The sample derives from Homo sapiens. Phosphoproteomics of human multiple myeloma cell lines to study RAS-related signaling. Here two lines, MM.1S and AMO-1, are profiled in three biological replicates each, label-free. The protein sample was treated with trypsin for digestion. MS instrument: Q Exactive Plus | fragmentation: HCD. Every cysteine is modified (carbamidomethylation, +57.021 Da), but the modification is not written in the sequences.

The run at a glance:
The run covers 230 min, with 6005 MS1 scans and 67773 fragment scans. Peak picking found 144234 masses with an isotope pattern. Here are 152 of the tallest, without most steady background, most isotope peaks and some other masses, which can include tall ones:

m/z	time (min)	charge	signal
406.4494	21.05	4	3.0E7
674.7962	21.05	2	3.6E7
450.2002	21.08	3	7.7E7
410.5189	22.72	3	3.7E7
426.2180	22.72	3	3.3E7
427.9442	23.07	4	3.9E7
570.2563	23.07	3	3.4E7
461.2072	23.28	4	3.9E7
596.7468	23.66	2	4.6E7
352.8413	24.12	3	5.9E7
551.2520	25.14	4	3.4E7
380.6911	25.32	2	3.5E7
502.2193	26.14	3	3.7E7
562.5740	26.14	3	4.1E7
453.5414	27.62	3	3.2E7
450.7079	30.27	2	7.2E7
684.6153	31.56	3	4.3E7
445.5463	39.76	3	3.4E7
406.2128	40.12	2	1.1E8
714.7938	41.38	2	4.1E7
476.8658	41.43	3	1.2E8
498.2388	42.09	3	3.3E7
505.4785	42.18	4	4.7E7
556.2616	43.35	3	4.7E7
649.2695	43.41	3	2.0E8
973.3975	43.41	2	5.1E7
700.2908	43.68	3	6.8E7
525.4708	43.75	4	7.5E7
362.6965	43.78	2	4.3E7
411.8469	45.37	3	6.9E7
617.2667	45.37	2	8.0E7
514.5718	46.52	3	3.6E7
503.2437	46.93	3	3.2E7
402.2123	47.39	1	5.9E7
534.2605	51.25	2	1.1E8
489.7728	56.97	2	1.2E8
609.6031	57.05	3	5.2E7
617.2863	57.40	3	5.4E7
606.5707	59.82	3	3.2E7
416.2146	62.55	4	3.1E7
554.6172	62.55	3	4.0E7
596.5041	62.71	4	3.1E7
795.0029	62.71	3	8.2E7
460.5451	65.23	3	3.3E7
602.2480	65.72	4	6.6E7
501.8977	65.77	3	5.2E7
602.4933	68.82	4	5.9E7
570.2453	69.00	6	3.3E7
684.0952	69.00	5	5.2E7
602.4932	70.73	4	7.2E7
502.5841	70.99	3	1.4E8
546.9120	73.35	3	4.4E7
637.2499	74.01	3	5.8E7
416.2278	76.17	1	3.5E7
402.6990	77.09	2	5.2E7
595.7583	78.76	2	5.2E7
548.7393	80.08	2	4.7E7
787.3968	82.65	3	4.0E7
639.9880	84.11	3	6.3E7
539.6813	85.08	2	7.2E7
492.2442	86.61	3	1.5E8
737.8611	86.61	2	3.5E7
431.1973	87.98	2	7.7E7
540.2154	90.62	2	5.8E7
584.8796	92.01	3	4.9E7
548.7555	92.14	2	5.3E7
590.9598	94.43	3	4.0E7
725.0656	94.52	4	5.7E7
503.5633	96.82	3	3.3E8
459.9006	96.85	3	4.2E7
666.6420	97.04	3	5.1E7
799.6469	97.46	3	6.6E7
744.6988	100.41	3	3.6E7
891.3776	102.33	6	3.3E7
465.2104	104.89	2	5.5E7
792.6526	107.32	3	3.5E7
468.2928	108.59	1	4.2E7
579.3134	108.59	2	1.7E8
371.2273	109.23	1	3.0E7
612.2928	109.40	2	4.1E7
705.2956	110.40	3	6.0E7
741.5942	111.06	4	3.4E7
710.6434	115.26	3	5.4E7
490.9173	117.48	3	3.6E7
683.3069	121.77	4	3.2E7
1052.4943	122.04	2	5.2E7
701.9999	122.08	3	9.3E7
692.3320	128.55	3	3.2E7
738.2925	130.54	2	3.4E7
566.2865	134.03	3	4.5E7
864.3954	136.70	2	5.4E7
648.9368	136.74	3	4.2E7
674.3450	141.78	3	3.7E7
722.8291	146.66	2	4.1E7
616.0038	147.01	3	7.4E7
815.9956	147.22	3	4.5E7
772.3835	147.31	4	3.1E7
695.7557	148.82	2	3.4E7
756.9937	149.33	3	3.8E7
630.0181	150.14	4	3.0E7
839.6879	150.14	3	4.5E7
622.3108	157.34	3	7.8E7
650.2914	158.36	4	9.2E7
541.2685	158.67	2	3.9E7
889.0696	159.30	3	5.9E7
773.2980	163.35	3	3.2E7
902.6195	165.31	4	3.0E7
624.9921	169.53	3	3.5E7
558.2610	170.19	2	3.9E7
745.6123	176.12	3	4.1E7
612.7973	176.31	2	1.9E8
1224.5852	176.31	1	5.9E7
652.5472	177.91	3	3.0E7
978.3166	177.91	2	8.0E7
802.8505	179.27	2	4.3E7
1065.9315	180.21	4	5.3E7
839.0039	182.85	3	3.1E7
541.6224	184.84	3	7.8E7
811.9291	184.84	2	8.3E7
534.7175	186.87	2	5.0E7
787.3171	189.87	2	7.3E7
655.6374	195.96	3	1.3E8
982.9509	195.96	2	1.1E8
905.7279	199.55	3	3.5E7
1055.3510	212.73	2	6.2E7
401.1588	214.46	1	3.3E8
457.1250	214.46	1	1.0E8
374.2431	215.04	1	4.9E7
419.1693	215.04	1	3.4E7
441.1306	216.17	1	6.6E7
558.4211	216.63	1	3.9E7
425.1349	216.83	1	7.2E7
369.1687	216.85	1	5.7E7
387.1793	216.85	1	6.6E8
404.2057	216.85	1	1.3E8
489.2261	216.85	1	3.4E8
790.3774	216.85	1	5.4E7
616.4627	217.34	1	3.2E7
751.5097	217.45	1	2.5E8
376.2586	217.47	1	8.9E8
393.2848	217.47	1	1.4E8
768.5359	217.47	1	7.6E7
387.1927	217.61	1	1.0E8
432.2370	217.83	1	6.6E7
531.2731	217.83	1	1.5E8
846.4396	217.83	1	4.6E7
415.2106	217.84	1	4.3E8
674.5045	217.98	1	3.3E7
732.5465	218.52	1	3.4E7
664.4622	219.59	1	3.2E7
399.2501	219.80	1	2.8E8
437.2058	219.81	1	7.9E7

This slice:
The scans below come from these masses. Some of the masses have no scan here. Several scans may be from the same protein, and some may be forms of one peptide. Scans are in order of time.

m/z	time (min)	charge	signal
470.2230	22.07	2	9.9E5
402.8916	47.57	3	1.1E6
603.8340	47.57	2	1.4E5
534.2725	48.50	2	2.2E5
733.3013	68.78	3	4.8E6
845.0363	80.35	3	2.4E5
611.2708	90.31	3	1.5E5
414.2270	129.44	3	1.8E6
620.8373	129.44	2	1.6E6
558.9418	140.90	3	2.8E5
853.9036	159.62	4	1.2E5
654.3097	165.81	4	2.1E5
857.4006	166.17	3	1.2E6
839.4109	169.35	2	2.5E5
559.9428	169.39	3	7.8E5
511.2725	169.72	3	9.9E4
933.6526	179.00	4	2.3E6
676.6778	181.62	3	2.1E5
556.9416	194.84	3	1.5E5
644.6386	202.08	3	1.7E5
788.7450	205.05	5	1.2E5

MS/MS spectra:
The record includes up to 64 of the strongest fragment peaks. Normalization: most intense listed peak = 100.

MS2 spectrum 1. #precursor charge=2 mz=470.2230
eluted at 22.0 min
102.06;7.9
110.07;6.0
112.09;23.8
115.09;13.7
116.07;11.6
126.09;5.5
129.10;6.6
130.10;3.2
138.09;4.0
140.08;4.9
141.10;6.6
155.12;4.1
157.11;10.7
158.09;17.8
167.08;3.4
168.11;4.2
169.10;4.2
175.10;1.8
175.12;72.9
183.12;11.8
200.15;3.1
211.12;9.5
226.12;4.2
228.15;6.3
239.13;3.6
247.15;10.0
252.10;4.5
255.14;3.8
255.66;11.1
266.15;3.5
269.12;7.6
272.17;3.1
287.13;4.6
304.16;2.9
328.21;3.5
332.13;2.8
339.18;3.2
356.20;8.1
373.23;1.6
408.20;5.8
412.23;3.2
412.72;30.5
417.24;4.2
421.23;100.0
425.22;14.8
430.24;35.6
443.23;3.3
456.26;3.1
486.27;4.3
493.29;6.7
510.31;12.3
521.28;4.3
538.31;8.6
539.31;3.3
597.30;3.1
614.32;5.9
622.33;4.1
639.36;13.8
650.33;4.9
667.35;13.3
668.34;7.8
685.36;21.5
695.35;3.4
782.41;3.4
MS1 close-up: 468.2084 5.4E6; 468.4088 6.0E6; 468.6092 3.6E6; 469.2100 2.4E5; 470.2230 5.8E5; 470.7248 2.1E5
Labelled peaks: y1 at 175.12, y2 at 304.16, y3 at 417.24, b2 at 228.15, b3 at 356.20, y1-H2O at 157.11, y1-NH3 at 158.09, y2-NH3 at 287.13, y4-H3PO4 at 486.27, y5-H3PO4 at 614.32, y6-H3PO4 at 685.36, b2-NH3 at 211.12, b3-NH3 at 339.18, b4-H3PO4 at 425.22, b5-H3PO4 at 538.31, b6-H3PO4 at 667.35, a2 at 200.15, a3 at 328.21, prec-H3PO4^2+ at 421.23, imm. E at 102.06, imm. R-NH3 at 112.09
Suggested sequence: RAQS[+79.9663]IER
How sure: 99%

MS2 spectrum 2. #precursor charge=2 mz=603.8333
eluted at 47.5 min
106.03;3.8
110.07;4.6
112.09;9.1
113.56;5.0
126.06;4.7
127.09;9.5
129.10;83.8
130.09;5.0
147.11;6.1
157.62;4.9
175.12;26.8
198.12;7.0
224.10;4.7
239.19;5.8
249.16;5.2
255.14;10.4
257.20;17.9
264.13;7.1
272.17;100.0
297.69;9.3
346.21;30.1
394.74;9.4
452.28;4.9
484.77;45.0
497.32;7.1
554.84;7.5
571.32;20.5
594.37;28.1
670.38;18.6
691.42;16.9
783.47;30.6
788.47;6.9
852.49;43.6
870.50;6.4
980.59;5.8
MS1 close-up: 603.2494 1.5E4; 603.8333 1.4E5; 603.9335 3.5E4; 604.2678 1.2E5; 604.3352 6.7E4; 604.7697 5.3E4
Labelled peaks: y1 at 175.12, y2 at 272.17, y5 at 571.32, y6 at 670.38, y7 at 783.47, b2 at 257.20, y2-NH3 at 255.14, y8-H3PO4 at 852.49, y9-H3PO4 at 980.59, b2-H2O at 239.19, prec-H3PO4^2+ at 554.84, imm. R-NH3 at 112.09
Suggested sequence: KKS[+79.9663]IVAVEPR
How sure: 99%

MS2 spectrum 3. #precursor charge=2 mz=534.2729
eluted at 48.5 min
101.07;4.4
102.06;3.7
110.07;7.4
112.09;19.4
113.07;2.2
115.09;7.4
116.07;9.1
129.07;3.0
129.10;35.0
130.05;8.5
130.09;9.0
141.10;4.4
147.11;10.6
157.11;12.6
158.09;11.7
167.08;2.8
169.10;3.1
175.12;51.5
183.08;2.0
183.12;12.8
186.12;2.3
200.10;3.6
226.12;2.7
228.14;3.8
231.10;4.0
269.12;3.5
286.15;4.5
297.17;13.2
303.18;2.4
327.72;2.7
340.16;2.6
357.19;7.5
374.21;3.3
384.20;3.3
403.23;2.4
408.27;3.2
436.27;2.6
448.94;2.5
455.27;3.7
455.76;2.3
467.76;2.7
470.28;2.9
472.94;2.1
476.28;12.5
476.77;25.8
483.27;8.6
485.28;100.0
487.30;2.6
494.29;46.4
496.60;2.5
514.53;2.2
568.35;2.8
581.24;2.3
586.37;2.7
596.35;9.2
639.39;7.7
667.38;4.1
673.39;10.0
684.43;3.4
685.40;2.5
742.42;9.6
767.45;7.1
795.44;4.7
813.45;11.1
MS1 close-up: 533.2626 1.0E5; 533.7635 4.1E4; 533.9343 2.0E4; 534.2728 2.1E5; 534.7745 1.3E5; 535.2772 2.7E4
Labelled peaks: y1 at 175.12, y2 at 303.18, y3 at 374.21, y4 at 487.30, y5 at 586.37, y6 at 673.39, b2 at 228.14, b5 at 581.24, y1-H2O at 157.11, y1-NH3 at 158.09, y2-NH3 at 286.15, y3-NH3 at 357.19, y7-H3PO4 at 742.42, y8-H3PO4 at 813.45, b3-H3PO4 at 297.17, b4-H3PO4 at 384.20, b5-H3PO4 at 483.27, b6-H3PO4 at 596.35, b7-H3PO4 at 667.38, b8-H3PO4 at 795.44, prec-H3PO4^2+ at 485.28, int(AQ) at 200.10, imm. Q at 101.07, imm. R-NH3 at 112.09
Suggested sequence: RAS[+79.9663]SVLAQR
How sure: 99%

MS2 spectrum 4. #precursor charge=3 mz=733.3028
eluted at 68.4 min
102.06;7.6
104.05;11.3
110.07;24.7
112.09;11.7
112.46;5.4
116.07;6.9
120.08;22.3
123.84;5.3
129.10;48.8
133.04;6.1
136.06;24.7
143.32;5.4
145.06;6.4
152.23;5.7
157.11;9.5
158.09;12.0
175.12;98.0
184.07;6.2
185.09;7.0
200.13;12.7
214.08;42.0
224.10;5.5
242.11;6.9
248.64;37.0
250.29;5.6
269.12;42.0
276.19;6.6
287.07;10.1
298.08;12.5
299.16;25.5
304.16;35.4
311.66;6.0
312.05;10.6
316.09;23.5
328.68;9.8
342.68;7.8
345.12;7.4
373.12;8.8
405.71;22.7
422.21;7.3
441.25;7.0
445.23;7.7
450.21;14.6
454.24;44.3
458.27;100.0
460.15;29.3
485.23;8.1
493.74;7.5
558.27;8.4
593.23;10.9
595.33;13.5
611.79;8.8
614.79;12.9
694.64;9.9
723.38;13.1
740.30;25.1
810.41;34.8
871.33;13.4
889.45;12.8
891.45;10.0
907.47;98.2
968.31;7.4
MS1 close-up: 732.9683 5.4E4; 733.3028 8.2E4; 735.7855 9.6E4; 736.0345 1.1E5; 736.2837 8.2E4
Labelled peaks: y1 at 175.12, y2 at 304.16, y4 at 593.23, y5 at 740.30, y6 at 871.33, b2^2+ at 157.11, y1-NH3 at 158.09, b4-H3PO4^2+ at 248.64, b5-H3PO4^2+ at 299.16, b6-H3PO4^2+ at 342.68, b9-H3PO4^2+ at 493.74, b11-H3PO4^2+ at 614.79, imm. E at 102.06, imm. M at 104.05, imm. R-NH3 at 112.09, imm. F at 120.08, imm. C(cam) at 133.04
Suggested sequence: RRNS[+79.9663]TSSTNQNMFCEER isolated at M+1
How sure: 85%
Alternatives: RRNST[+79.9663]SSTNQNMFCEER isolated at M+1 [10%]

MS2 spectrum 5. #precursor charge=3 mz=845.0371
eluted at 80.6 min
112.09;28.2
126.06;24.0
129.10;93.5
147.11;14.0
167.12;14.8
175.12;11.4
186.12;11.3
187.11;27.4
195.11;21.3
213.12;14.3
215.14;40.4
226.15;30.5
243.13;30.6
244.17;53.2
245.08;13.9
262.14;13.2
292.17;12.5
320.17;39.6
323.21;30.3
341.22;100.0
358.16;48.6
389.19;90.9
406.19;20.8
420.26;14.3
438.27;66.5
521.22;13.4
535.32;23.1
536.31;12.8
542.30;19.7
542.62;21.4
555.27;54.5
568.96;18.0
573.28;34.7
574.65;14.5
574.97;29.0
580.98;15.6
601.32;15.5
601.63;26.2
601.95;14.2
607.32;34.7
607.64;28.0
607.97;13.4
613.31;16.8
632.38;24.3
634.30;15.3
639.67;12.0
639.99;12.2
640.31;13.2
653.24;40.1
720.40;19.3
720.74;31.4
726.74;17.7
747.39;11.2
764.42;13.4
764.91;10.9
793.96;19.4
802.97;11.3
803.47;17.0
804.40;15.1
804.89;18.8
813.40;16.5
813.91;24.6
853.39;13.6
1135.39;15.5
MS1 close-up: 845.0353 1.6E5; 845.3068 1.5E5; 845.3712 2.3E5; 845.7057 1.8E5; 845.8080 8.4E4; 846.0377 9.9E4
Labelled peaks: no assignments
Suggested sequence: unknown

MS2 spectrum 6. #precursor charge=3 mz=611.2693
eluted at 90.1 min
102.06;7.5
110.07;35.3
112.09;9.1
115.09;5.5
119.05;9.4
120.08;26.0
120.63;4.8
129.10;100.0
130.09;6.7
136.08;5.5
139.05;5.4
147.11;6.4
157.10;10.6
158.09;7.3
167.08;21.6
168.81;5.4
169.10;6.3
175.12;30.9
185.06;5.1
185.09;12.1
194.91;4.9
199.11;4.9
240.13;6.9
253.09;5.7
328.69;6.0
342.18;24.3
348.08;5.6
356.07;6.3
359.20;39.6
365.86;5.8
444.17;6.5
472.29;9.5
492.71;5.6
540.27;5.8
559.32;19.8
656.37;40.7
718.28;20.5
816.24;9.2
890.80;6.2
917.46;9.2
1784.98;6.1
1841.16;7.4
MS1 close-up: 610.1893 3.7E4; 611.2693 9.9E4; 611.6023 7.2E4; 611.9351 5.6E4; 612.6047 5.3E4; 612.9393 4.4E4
Labelled peaks: y1 at 175.12, y3 at 359.20, y4 at 472.29, y5 at 559.32, y6 at 656.37, y6^2+ at 328.69, y9 at 917.46, b7 at 816.24, y1-NH3 at 158.09, y3-NH3 at 342.18, b2-NH3 at 199.11, b7-H3PO4 at 718.28, imm. R-NH3 at 112.09
Suggested sequence: KSASS[+79.9663]CDVSSSPSLPSR
How sure: 35%
Alternatives: KSAS[+79.9663]SCDVSSSPSLPSR [35%]; KS[+79.9663]ASSCDVSSSPSLPSR [15%]

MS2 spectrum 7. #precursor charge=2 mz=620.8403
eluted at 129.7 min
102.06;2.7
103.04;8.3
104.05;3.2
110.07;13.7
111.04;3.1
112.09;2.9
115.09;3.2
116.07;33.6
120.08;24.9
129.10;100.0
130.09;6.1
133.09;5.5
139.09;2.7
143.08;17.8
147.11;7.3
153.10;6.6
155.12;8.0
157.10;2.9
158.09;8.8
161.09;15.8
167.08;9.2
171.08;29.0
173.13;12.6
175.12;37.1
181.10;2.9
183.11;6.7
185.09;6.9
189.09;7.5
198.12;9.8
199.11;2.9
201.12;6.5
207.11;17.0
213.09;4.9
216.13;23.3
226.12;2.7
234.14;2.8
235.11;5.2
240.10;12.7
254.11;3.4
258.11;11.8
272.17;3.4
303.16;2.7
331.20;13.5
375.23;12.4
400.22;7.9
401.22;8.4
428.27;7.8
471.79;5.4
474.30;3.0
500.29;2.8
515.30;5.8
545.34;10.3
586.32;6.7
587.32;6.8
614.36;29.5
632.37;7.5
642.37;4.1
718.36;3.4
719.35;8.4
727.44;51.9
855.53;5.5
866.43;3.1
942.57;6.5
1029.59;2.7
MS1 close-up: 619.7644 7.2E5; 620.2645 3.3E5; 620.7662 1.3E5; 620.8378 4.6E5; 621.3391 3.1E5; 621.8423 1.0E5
Labelled peaks: y1 at 175.12, y3 at 375.23, y4 at 474.30, y5 at 545.34, b2 at 201.12, b8 at 866.43, y1-NH3 at 158.09, y6-H3PO4 at 614.36, y7-H3PO4 at 727.44, y8-H3PO4 at 855.53, y8-H3PO4^2+ at 428.27, y9-H3PO4 at 942.57, y9-H3PO4^2+ at 471.79, y10-H3PO4 at 1029.59, y10-H3PO4^2+ at 515.30, b2-H2O at 183.11, a2 at 173.13, int(SSK) at 303.16, imm. R-NH3 at 112.09
Suggested sequence: LSSKLS[+79.9663]AVSLR
How sure: 90%

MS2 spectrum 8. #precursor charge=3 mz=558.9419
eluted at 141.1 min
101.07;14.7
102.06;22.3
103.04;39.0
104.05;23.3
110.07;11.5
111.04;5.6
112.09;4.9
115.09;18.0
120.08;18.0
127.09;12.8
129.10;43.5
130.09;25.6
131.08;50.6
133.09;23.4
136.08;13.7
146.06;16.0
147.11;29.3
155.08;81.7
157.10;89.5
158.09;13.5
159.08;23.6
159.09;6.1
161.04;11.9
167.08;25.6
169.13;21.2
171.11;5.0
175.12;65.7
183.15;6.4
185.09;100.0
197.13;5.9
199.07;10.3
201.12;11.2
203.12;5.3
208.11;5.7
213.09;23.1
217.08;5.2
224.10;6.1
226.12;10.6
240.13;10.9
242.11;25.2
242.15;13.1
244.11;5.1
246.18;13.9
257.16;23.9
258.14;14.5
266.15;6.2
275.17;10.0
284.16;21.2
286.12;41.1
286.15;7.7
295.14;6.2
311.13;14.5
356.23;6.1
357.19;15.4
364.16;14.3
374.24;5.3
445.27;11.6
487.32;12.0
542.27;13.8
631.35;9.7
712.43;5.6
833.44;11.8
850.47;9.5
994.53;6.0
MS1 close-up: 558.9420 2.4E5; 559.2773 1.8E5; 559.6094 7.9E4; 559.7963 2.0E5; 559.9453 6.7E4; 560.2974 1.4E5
Labelled peaks: y1 at 147.11, y2 at 246.18, y3 at 374.24, y4 at 487.32, y6 at 712.43, b2 at 185.09, b3 at 284.16, y1-H2O at 129.10, y1-NH3 at 130.09, y3-H2O at 356.23, b2-H2O at 167.08, b3-H2O at 266.15, a2 at 157.10, int(SPG-H2O) at 224.10, int(SPG) at 242.11, imm. Q at 101.07
Suggested sequence: SPVPSPGSSS[+79.9663]PQLQVK
How sure: 40%
Alternatives: SPVPS[+79.9663]PGSSSPQLQVK [25%]; SPVPSPGSS[+79.9663]SPQLQVK [15%]; SPVPSPGS[+79.9663]SSPQLQVK [10%]

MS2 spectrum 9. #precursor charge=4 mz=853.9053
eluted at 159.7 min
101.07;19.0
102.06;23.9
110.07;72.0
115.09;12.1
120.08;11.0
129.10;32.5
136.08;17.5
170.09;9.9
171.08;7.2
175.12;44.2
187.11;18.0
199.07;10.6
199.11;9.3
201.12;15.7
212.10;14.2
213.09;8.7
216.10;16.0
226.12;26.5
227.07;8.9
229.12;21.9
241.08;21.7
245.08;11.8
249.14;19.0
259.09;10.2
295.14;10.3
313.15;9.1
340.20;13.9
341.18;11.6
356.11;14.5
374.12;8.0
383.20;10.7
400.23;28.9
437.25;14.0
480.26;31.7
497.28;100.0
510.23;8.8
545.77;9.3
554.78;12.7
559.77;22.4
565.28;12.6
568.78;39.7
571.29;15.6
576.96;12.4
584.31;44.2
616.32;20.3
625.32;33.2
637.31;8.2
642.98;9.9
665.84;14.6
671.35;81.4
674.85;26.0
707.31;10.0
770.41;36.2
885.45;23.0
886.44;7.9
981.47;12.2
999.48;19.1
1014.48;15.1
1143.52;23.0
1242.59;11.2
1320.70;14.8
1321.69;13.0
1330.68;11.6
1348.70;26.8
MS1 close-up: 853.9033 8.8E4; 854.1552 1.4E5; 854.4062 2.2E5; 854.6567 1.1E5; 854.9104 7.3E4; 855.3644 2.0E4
Labelled peaks: y1 at 175.12, y3 at 400.23, y4 at 497.28, y4^2+ at 249.14, y5 at 584.31, y6 at 671.35, y7 at 770.41, y9 at 1014.48, y10 at 1143.52, y11 at 1242.59, b9 at 999.48, b10^2+ at 568.78, b11^2+ at 625.32, b12 at 1348.70, b12^2+ at 674.85, y3-NH3 at 383.20, y4-NH3 at 480.26, b4-NH3^2+ at 212.10, b9-H2O at 981.47, b10-H2O^2+ at 559.77, b11-H2O^2+ at 616.32, b12-H2O at 1330.68, b12-H2O^2+ at 665.84, a1 at 102.06, a2 at 199.11, a12 at 1320.70, int(VS) at 187.11, int(VE-CO) at 201.12, int(NT) at 216.10, int(PQ) at 226.12, int(ED-H2O) at 227.07, int(VE) at 229.12, int(EE-H2O) at 241.08, int(ED) at 245.08, int(EE) at 259.09, int(PNT-H2O) at 295.14, int(PNT) at 313.15, int(EED-H2O) at 356.11, int(EED) at 374.12, imm. Q at 101.07, imm. H at 110.07, imm. Y at 136.08
Suggested sequence: EPGRPTPTYHLVPNTS[+79.9663]QSQVEEDVSSPPQR
How sure: 40%
Alternatives: EPGRPTPTYHLVPNTSQS[+79.9663]QVEEDVSSPPQR [30%]; EPGRPTPTYHLVPNT[+79.9663]SQSQVEEDVSSPPQR [20%]

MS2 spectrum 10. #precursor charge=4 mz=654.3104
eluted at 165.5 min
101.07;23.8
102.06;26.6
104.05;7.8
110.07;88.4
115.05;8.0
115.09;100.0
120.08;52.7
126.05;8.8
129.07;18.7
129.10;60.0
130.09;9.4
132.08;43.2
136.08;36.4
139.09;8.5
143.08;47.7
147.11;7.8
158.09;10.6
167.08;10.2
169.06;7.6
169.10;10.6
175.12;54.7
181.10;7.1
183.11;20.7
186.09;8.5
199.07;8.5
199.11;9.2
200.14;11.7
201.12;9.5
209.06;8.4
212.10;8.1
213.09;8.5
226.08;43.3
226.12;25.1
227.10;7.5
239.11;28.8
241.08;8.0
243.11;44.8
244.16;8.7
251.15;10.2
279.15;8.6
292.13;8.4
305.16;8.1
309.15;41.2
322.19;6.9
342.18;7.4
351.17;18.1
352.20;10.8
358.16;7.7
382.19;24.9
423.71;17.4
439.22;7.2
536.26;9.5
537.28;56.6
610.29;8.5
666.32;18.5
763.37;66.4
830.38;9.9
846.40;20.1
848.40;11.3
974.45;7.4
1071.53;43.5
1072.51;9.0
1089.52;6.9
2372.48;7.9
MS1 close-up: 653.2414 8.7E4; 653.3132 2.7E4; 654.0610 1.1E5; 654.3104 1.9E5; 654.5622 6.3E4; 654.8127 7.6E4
Labelled peaks: y1 at 175.12, y2 at 322.19, y4 at 537.28, y5 at 666.32, y6 at 763.37, y6^2+ at 382.19, b2 at 143.08, b17^2+ at 974.45, y1-NH3 at 158.09, y2-NH3 at 305.16, y7-H3PO4 at 846.40, y7-H3PO4^2+ at 423.71, y9-H3PO4 at 1071.53, y9-H3PO4^2+ at 536.26, b3-H2O at 239.11, a2 at 115.09, int(AN) at 186.09, int(PE-CO) at 199.11, int(PQ) at 226.12, int(PE) at 227.10, int(NQ) at 243.11, int(LH) at 251.15, int(NQV) at 342.18, int(TLH) at 352.20, int(VEE) at 358.16, imm. Q at 101.07, imm. E at 102.06, imm. H at 110.07, imm. F at 120.08
Suggested sequence: AANQVEETLHTHLPQT[+79.9663]PETNFR isolated at M+1
How sure: 90%

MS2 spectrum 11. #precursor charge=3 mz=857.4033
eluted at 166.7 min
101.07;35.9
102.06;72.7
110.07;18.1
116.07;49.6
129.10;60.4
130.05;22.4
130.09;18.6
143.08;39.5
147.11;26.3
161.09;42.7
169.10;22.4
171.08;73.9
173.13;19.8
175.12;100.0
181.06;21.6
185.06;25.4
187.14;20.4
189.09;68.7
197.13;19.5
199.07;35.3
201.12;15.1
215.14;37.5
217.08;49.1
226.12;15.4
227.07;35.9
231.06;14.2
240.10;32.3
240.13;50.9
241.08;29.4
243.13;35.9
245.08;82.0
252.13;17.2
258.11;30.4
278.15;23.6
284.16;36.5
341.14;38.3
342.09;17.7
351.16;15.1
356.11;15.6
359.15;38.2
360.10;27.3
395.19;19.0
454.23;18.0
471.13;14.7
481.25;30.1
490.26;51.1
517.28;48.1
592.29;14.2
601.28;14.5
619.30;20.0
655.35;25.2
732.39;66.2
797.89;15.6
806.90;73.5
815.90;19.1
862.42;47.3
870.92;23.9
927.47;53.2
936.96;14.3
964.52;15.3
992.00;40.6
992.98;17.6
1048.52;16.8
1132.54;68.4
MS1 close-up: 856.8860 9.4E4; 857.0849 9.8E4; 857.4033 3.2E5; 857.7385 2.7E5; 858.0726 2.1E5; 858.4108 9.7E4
Labelled peaks: y1 at 175.12, y4 at 490.26, y10 at 1132.54, b2 at 189.09, b6 at 619.30, b7 at 732.39, y15-H3PO4^2+ at 806.90, y19-H3PO4^2+ at 1048.52, b2-H2O at 171.08, b3-H2O at 258.11, b4-H2O at 359.15, b6-H2O at 601.28, b17-H3PO4^2+ at 870.92, b18-H3PO4^2+ at 927.47, b19-H3PO4^2+ at 992.00, a2 at 161.09, imm. Q at 101.07, imm. E at 102.06
Suggested sequence: STSTLEIQPSRAS[+79.9663]PTSDIESVER
How sure: 50%
Alternatives: STSTLEIQPS[+79.9663]RASPTSDIESVER [40%]

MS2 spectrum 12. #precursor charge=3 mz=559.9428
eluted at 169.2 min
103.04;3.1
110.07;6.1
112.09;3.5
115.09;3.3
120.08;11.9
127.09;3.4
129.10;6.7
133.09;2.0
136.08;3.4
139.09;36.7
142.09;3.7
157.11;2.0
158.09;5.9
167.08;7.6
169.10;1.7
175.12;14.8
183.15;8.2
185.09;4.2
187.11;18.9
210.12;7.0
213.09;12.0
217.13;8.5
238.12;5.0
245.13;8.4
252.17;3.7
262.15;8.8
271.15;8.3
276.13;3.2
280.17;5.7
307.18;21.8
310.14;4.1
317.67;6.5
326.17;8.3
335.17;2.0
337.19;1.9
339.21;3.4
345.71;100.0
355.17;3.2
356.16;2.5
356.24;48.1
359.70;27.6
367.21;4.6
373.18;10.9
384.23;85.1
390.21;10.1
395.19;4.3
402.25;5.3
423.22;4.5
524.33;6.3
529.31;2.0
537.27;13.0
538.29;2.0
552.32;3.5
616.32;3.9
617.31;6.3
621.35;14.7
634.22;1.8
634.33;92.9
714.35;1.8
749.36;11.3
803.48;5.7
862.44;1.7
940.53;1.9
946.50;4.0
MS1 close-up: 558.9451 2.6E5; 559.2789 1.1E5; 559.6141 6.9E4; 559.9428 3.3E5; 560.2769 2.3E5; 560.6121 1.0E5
Labelled peaks: y1 at 175.12, y2 at 262.15, y3 at 390.21, y4 at 537.27, y5 at 634.33, y5^2+ at 317.67, y6 at 749.36, y7 at 862.44, b3 at 271.15, b4 at 384.23, b6 at 552.32, y1-H2O at 157.11, y1-NH3 at 158.09, y2-NH3 at 245.13, y3-NH3 at 373.18, y5-H2O at 616.32, y5-NH3 at 617.31, b4-NH3 at 367.21, b7-H3PO4 at 621.35, b8-H3PO4^2+ at 359.70, a4 at 356.24, a6 at 524.33, int(PA) at 169.10, int(DP-CO) at 185.09, int(DP) at 213.09, int(FQ) at 276.13, int(PID) at 326.17, int(PIDP) at 423.22, imm. R-NH3 at 112.09, imm. F at 120.08
Suggested sequence: RGGIPAS[+79.9663]PIDPFQSR
How sure: 99%

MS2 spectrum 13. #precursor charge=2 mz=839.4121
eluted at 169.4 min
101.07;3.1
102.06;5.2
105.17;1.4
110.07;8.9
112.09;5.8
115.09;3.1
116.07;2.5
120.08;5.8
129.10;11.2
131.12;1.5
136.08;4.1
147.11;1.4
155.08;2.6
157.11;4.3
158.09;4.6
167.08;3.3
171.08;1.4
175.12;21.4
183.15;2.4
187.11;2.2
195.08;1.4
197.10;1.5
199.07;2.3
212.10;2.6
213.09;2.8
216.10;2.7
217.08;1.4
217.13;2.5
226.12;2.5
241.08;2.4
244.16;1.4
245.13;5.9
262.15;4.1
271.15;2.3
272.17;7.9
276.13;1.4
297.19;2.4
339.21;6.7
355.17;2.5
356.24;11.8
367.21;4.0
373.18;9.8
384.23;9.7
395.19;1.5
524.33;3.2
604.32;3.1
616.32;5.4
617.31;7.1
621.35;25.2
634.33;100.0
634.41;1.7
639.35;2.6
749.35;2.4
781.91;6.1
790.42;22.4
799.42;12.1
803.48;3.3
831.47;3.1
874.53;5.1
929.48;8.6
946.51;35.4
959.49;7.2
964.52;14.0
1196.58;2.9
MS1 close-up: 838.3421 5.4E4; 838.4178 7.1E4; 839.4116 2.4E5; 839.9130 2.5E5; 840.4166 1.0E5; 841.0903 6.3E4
The same neutral mass as scan 12, at another charge and at about the same time. Recurring here: scan 12's b3, b4, y1, y2 and y5.
Labelled peaks: y1 at 175.12, y2 at 262.15, y5 at 634.33, y8 at 959.49, b3 at 271.15, b4 at 384.23, y1-H2O at 157.11, y1-NH3 at 158.09, y2-NH3 at 245.13, y3-NH3 at 373.18, y5-H2O at 616.32, y5-NH3 at 617.31, b2-NH3 at 197.10, b4-NH3 at 367.21, b7-H3PO4 at 621.35, b10-H3PO4 at 946.51, a4 at 356.24, prec-H3PO4^2+ at 790.42, int(DP) at 213.09, int(QS) at 216.10, int(FQ) at 276.13, imm. Q at 101.07, imm. R-NH3 at 112.09, imm. F at 120.08
Suggested sequence: RGGIPAS[+79.9663]PIDPFQSR
How sure: 99%

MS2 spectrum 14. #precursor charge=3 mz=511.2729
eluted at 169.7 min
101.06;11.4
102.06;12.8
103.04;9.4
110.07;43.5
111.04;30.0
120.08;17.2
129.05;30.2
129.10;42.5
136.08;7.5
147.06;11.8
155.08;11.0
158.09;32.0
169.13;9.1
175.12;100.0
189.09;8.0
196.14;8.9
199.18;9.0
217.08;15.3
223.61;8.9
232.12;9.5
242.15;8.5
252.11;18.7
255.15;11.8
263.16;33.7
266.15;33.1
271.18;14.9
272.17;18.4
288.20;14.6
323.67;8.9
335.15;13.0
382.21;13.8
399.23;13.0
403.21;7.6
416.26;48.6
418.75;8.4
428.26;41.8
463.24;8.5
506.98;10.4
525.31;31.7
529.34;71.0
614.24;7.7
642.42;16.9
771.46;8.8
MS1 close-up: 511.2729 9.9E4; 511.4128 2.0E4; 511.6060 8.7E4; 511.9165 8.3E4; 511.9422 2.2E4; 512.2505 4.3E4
Labelled peaks: y1 at 175.12, y2 at 288.20, y3 at 416.26, y4 at 529.34, y5 at 642.42, y1-NH3 at 158.09, y2-NH3 at 271.18, y3-NH3 at 399.23, b4-H3PO4 at 463.24, b4-H3PO4^2+ at 232.12, int(SE-CO) at 189.09, int(SE) at 217.08, int(LQ) at 242.15, int(NH) at 252.11, imm. E at 102.06, imm. H at 110.07
Suggested sequence: KNHT[+79.9663]LSELLQLR
How sure: 75%
Alternatives: KNHTLS[+79.9663]ELLQLR [20%]

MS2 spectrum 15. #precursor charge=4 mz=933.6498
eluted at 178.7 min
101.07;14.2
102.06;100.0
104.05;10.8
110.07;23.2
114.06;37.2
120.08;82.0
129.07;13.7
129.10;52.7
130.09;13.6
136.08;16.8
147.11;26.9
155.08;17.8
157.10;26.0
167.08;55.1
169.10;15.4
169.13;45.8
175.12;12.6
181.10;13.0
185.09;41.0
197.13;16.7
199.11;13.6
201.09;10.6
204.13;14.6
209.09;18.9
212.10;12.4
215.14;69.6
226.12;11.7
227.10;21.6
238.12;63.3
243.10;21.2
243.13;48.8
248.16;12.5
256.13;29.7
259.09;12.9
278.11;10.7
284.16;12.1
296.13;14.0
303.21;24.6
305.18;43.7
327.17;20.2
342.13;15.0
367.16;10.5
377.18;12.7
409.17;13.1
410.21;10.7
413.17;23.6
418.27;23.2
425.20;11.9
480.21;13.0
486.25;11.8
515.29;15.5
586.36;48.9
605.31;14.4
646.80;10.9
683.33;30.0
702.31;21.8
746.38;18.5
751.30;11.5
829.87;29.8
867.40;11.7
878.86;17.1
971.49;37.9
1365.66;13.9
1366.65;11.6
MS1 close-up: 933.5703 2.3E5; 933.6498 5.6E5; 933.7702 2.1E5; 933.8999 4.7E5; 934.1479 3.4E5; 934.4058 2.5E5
Labelled peaks: y1 at 147.11, y2 at 248.16, y3 at 305.18, y4 at 418.27, y6 at 586.36, y7 at 746.38, y10 at 971.49, y10^2+ at 486.25, b2 at 201.09, y1-H2O at 129.10, y1-NH3 at 130.09, y16-H3PO4 at 1365.66, y16-H3PO4^2+ at 683.33, b4-H3PO4 at 367.16, int(PGG) at 212.10, int(APG) at 226.12, int(PSA-H2O) at 238.12, int(PSA) at 256.13, int(SSSF) at 409.17, imm. Q at 101.07, imm. E at 102.06, imm. H at 110.07, imm. F at 120.08
Suggested sequence: AEPS[+79.9663]AATQSHSISSSSFGAEPSAPGGGGS[+79.9663]PGACPALGTK isolated at M+1
How sure: 15%
Alternatives: AEPSAAT[+79.9663]QSHSISSSSFGAEPSAPGGGGS[+79.9663]PGACPALGTK isolated at M+1 [15%]; AEPSAATQSHS[+79.9663]ISSSSFGAEPSAPGGGGS[+79.9663]PGACPALGTK isolated at M+1 [15%]; AEPSAATQS[+79.9663]HSISSSSFGAEPSAPGGGGS[+79.9663]PGACPALGTK isolated at M+1 [10%]; another sequence or form [45%]

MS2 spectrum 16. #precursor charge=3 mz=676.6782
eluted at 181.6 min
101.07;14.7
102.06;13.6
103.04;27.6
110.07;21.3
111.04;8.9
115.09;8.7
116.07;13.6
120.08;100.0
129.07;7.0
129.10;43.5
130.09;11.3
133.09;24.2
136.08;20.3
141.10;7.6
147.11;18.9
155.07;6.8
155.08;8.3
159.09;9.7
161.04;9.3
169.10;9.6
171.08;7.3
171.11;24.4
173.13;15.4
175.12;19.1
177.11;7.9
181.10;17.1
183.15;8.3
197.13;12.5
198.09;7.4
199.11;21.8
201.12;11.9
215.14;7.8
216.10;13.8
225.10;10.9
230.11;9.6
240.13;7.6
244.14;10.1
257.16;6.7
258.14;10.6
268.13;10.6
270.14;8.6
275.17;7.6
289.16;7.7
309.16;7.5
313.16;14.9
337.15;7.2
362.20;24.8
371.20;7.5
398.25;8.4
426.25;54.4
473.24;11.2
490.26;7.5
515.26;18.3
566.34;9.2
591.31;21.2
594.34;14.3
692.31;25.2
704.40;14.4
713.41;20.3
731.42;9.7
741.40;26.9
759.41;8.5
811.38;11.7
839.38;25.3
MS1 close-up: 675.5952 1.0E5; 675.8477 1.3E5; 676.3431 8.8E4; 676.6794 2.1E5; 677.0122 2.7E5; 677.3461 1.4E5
Labelled peaks: y1 at 147.11, y2 at 275.17, y3 at 362.20, y4 at 490.26, y5 at 591.31, y6 at 704.40, b2 at 244.14, b6 at 692.31, b7 at 839.38, y1-H2O at 129.10, y1-NH3 at 130.09, y2-H2O at 257.16, y2-NH3 at 258.14, y4-NH3 at 473.24, b3-H3PO4 at 313.16, b4-H3PO4 at 426.25, b6-H3PO4 at 594.34, b7-H3PO4 at 741.40, b7-H3PO4^2+ at 371.20, a7 at 811.38, int(PA-CO) at 141.10, int(PA) at 169.10, int(PT-CO) at 171.11, int(SL-CO) at 173.13, int(PT-H2O) at 181.10, int(LT-H2O) at 197.13, int(QS-H2O) at 198.09, int(PT) at 199.11, int(SL) at 201.12, int(LT) at 215.14, int(QS) at 216.10, int(TQ) at 230.11, imm. Q at 101.07, imm. F at 120.08
Suggested sequence: SRS[+79.9663]LPAFPTSSLLTQSQK
How sure: 95%

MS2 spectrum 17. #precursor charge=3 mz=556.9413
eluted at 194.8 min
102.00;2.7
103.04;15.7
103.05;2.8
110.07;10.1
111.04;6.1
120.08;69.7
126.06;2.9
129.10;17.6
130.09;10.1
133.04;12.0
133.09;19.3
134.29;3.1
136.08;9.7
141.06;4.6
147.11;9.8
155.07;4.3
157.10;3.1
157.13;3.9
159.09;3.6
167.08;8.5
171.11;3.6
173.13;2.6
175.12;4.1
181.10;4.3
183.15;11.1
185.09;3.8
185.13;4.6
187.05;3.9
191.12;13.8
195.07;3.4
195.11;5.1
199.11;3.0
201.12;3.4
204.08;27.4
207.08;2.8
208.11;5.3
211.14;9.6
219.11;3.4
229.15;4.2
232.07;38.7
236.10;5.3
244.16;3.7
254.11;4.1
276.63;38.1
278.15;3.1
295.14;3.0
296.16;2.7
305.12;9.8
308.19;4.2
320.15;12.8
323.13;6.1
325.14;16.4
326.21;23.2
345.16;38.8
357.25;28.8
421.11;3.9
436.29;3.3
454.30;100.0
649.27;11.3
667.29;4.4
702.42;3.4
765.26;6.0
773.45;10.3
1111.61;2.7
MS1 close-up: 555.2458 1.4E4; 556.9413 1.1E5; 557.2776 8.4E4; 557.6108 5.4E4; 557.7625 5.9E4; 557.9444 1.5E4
Labelled peaks: y1 at 147.11, y3 at 357.25, y4 at 454.30, y6 at 702.42, y7 at 773.45, b2 at 232.07, b3 at 345.16, y1-H2O at 129.10, y1-NH3 at 130.09, y4-H2O at 436.29, b7-H2O at 765.26, a1 at 133.04, a2 at 204.08, int(PS-CO) at 157.10, int(AL-CO) at 157.13, int(PS-H2O) at 167.08, int(TP-CO) at 171.11, int(LS-CO) at 173.13, int(TP-H2O) at 181.10, int(PI-CO) at 183.15, int(PS) at 185.09, int(AL) at 185.13, int(AF-CO) at 191.12, int(PP) at 195.11, int(TP) at 199.11, int(LS) at 201.12, int(PI) at 211.14, int(AF) at 219.11, int(TPP-H2O) at 278.15, int(TPP) at 296.16, int(PPI) at 308.19, imm. F at 120.08
Suggested sequence: CALSS[+79.9663]PSLAFTPPIK
How sure: 80%
Alternatives: CALS[+79.9663]SPSLAFTPPIK [10%]; CALSSPS[+79.9663]LAFTPPIK [5%]

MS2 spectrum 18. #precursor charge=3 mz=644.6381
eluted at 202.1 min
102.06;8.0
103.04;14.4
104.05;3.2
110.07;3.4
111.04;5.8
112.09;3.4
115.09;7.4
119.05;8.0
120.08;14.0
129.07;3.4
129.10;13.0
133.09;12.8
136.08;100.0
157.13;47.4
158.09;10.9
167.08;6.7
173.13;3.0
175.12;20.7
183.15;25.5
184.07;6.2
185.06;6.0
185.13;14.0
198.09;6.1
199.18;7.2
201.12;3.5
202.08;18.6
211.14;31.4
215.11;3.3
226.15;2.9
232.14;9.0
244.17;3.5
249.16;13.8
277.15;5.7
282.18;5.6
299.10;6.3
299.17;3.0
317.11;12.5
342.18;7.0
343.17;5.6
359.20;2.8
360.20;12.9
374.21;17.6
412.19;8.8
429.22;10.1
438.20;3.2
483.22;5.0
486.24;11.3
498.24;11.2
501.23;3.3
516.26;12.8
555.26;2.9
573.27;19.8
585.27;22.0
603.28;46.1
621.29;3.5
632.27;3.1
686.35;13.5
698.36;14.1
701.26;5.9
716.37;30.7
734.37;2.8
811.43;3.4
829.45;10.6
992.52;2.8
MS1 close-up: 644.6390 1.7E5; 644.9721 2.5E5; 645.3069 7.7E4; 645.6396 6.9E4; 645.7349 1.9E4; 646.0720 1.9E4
Labelled peaks: y1 at 175.12, y2 at 232.14, y3 at 360.20, y6 at 701.26, b2 at 185.13, b3 at 299.17, b5 at 501.23, b6 at 632.27, y1-NH3 at 158.09, y2-NH3 at 215.11, y3-NH3 at 343.17, y4-H3PO4 at 429.22, y5-H3PO4 at 516.26, y6-H3PO4 at 603.28, y7-H3PO4 at 716.37, y8-H3PO4 at 829.45, y9-H3PO4 at 992.52, b5-H2O at 483.22, a2 at 157.13, int(LS-CO) at 173.13, int(PL-CO) at 183.15, int(NS-H2O) at 184.07, int(LS) at 201.12, int(NS) at 202.08, int(PL) at 211.14, int(LY-CO) at 249.16, int(LY) at 277.15, int(NSD-H2O) at 299.10, int(NSD) at 317.11, int(MPL) at 342.18, int(PLY) at 374.21, imm. M at 104.05, imm. R-NH3 at 112.09, imm. Y at 136.08
Suggested sequence: ALNSDMPLYILSSS[+79.9663]QGR
How sure: 75%
Alternatives: ALNSDMPLYILSS[+79.9663]SQGR [20%]

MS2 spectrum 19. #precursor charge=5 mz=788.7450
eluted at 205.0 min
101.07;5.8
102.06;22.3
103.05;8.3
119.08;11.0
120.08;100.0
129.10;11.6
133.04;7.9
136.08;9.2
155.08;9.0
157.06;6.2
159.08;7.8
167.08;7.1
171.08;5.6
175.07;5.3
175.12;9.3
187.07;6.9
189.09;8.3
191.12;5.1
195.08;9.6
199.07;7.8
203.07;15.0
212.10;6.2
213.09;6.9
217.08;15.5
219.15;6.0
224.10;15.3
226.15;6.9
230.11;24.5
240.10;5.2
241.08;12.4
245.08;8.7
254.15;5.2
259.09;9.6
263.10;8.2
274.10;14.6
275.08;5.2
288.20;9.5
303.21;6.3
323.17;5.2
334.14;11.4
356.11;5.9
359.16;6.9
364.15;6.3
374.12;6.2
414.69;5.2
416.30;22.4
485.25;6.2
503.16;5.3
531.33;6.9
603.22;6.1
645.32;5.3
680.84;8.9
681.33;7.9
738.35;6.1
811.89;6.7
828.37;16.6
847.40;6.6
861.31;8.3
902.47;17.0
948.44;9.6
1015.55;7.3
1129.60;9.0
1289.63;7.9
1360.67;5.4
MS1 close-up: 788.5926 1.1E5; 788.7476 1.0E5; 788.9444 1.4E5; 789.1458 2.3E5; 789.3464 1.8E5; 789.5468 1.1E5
Labelled peaks: y2 at 303.21, y3 at 416.30, y4 at 531.33, y7 at 902.47, y8 at 1015.55, y9 at 1129.60, y10 at 1289.63, y10^2+ at 645.32, y11 at 1360.67, y11^2+ at 680.84, y12^2+ at 738.35, y13^2+ at 811.89, y14^2+ at 847.40, y16^2+ at 948.44, b2 at 230.11, b3 at 359.16, b5 at 603.22, b7 at 861.31, y1-H2O at 129.10, b2-H2O at 212.10, b2-NH3 at 213.09, int(PG) at 155.08, int(DA-CO) at 159.08, int(ST-H2O) at 171.08, int(SD-CO) at 175.07, int(DA) at 187.07, int(ST) at 189.09, int(SE-H2O) at 199.07, int(SD) at 203.07, int(SE) at 217.08, int(EE-H2O) at 241.08, int(ED) at 245.08, int(PGV) at 254.15, int(EE) at 259.09, int(FD) at 263.10, int(SDA) at 274.10, int(CN) at 275.08, int(DAF) at 334.14, int(EDE-H2O) at 356.11, int(SEF) at 364.15, int(EDE) at 374.12, int(EDEE) at 503.16, imm. Q at 101.07, imm. E at 102.06, imm. F at 120.08, imm. C(cam) at 133.04
Suggested sequence: TQEDEEEISTS[+79.9663]PGVSEFVSDAFDACNLNQEDLRK
How sure: 55%
Alternatives: TQEDEEEIS[+79.9663]TSPGVSEFVSDAFDACNLNQEDLRK [15%]; TQEDEEEISTSPGVS[+79.9663]EFVSDAFDACNLNQEDLRK [10%]; TQEDEEEIST[+79.9663]SPGVSEFVSDAFDACNLNQEDLRK [10%]

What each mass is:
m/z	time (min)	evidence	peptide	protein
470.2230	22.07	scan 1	RAQS[+79.9663]IER	EI24
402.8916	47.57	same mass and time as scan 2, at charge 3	KKS[+79.9663]IVAVEPR	ZMYM4
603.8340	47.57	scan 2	KKS[+79.9663]IVAVEPR	ZMYM4
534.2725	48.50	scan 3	RAS[+79.9663]SVLAQR	EI24
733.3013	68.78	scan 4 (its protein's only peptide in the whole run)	RRNS[+79.9663]TSSTNQNMFCEER isolated at M+1 (site uncertain)	DEPDC5 (rests on one peptide)
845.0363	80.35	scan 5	no label	-
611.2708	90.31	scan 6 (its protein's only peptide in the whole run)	KSASS[+79.9663]CDVSSSPSLPSR (site uncertain)	DEPDC5 (rests on one peptide)
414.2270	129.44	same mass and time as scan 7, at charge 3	LSSKLS[+79.9663]AVSLR	SNX17
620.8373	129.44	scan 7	LSSKLS[+79.9663]AVSLR	SNX17
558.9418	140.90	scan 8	SPVPSPGSSS[+79.9663]PQLQVK (site uncertain)	MICALL1
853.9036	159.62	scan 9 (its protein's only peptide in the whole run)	EPGRPTPTYHLVPNTS[+79.9663]QSQVEEDVSSPPQR (site uncertain)	SLC7A6 (rests on one peptide)
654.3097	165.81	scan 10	AANQVEETLHTHLPQT[+79.9663]PETNFR isolated at M+1	ZMYM4
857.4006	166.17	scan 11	STSTLEIQPSRAS[+79.9663]PTSDIESVER (site uncertain)	DCAF5
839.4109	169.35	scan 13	RGGIPAS[+79.9663]PIDPFQSR	TRIM47
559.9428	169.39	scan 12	RGGIPAS[+79.9663]PIDPFQSR	TRIM47
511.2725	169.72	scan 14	KNHT[+79.9663]LSELLQLR (site uncertain)	TRIM47
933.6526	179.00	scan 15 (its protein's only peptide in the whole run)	AEPS[+79.9663]AATQSHSISSSSFGAEPSAPGGGGS[+79.9663]PGACPALGTK isolated at M+1 (only a guess)	RTN3, if the peptide is right (rests on one peptide)
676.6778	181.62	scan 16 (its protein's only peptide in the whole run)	SRS[+79.9663]LPAFPTSSLLTQSQK	LYST (rests on one peptide)
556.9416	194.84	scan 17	CALSS[+79.9663]PSLAFTPPIK (site uncertain)	NUP35
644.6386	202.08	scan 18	ALNSDMPLYILSSS[+79.9663]QGR (site uncertain)	SMG8
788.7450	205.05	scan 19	TQEDEEEISTS[+79.9663]PGVSEFVSDAFDACNLNQEDLRK (site uncertain)	SYAP1

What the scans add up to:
- Scans 1 and 3: 2 peptides of Etoposide-induced protein 2.4 homolog (EI24, O14681). These scans cover residues 44-59 of its 340 residues.
- Scans 2 and 10: 2 peptides of Zinc finger MYM-type protein 4 (ZMYM4, Q5VZL5). These scans cover residues 202-223 and 1179-1188 of its 1548 residues.
- Scans 4 and 6: 2 peptides of GATOR1 complex protein DEPDC5 (DEPDC5, O75140). These scans cover residues 493-509 and 1527-1543 of its 1603 residues.
- Scans 12, 13 and 14: 2 peptides of E3 ubiquitin-protein ligase TRIM47 (TRIM47, Q96LD4). These scans cover residues 69-80 and 582-596 of its 638 residues.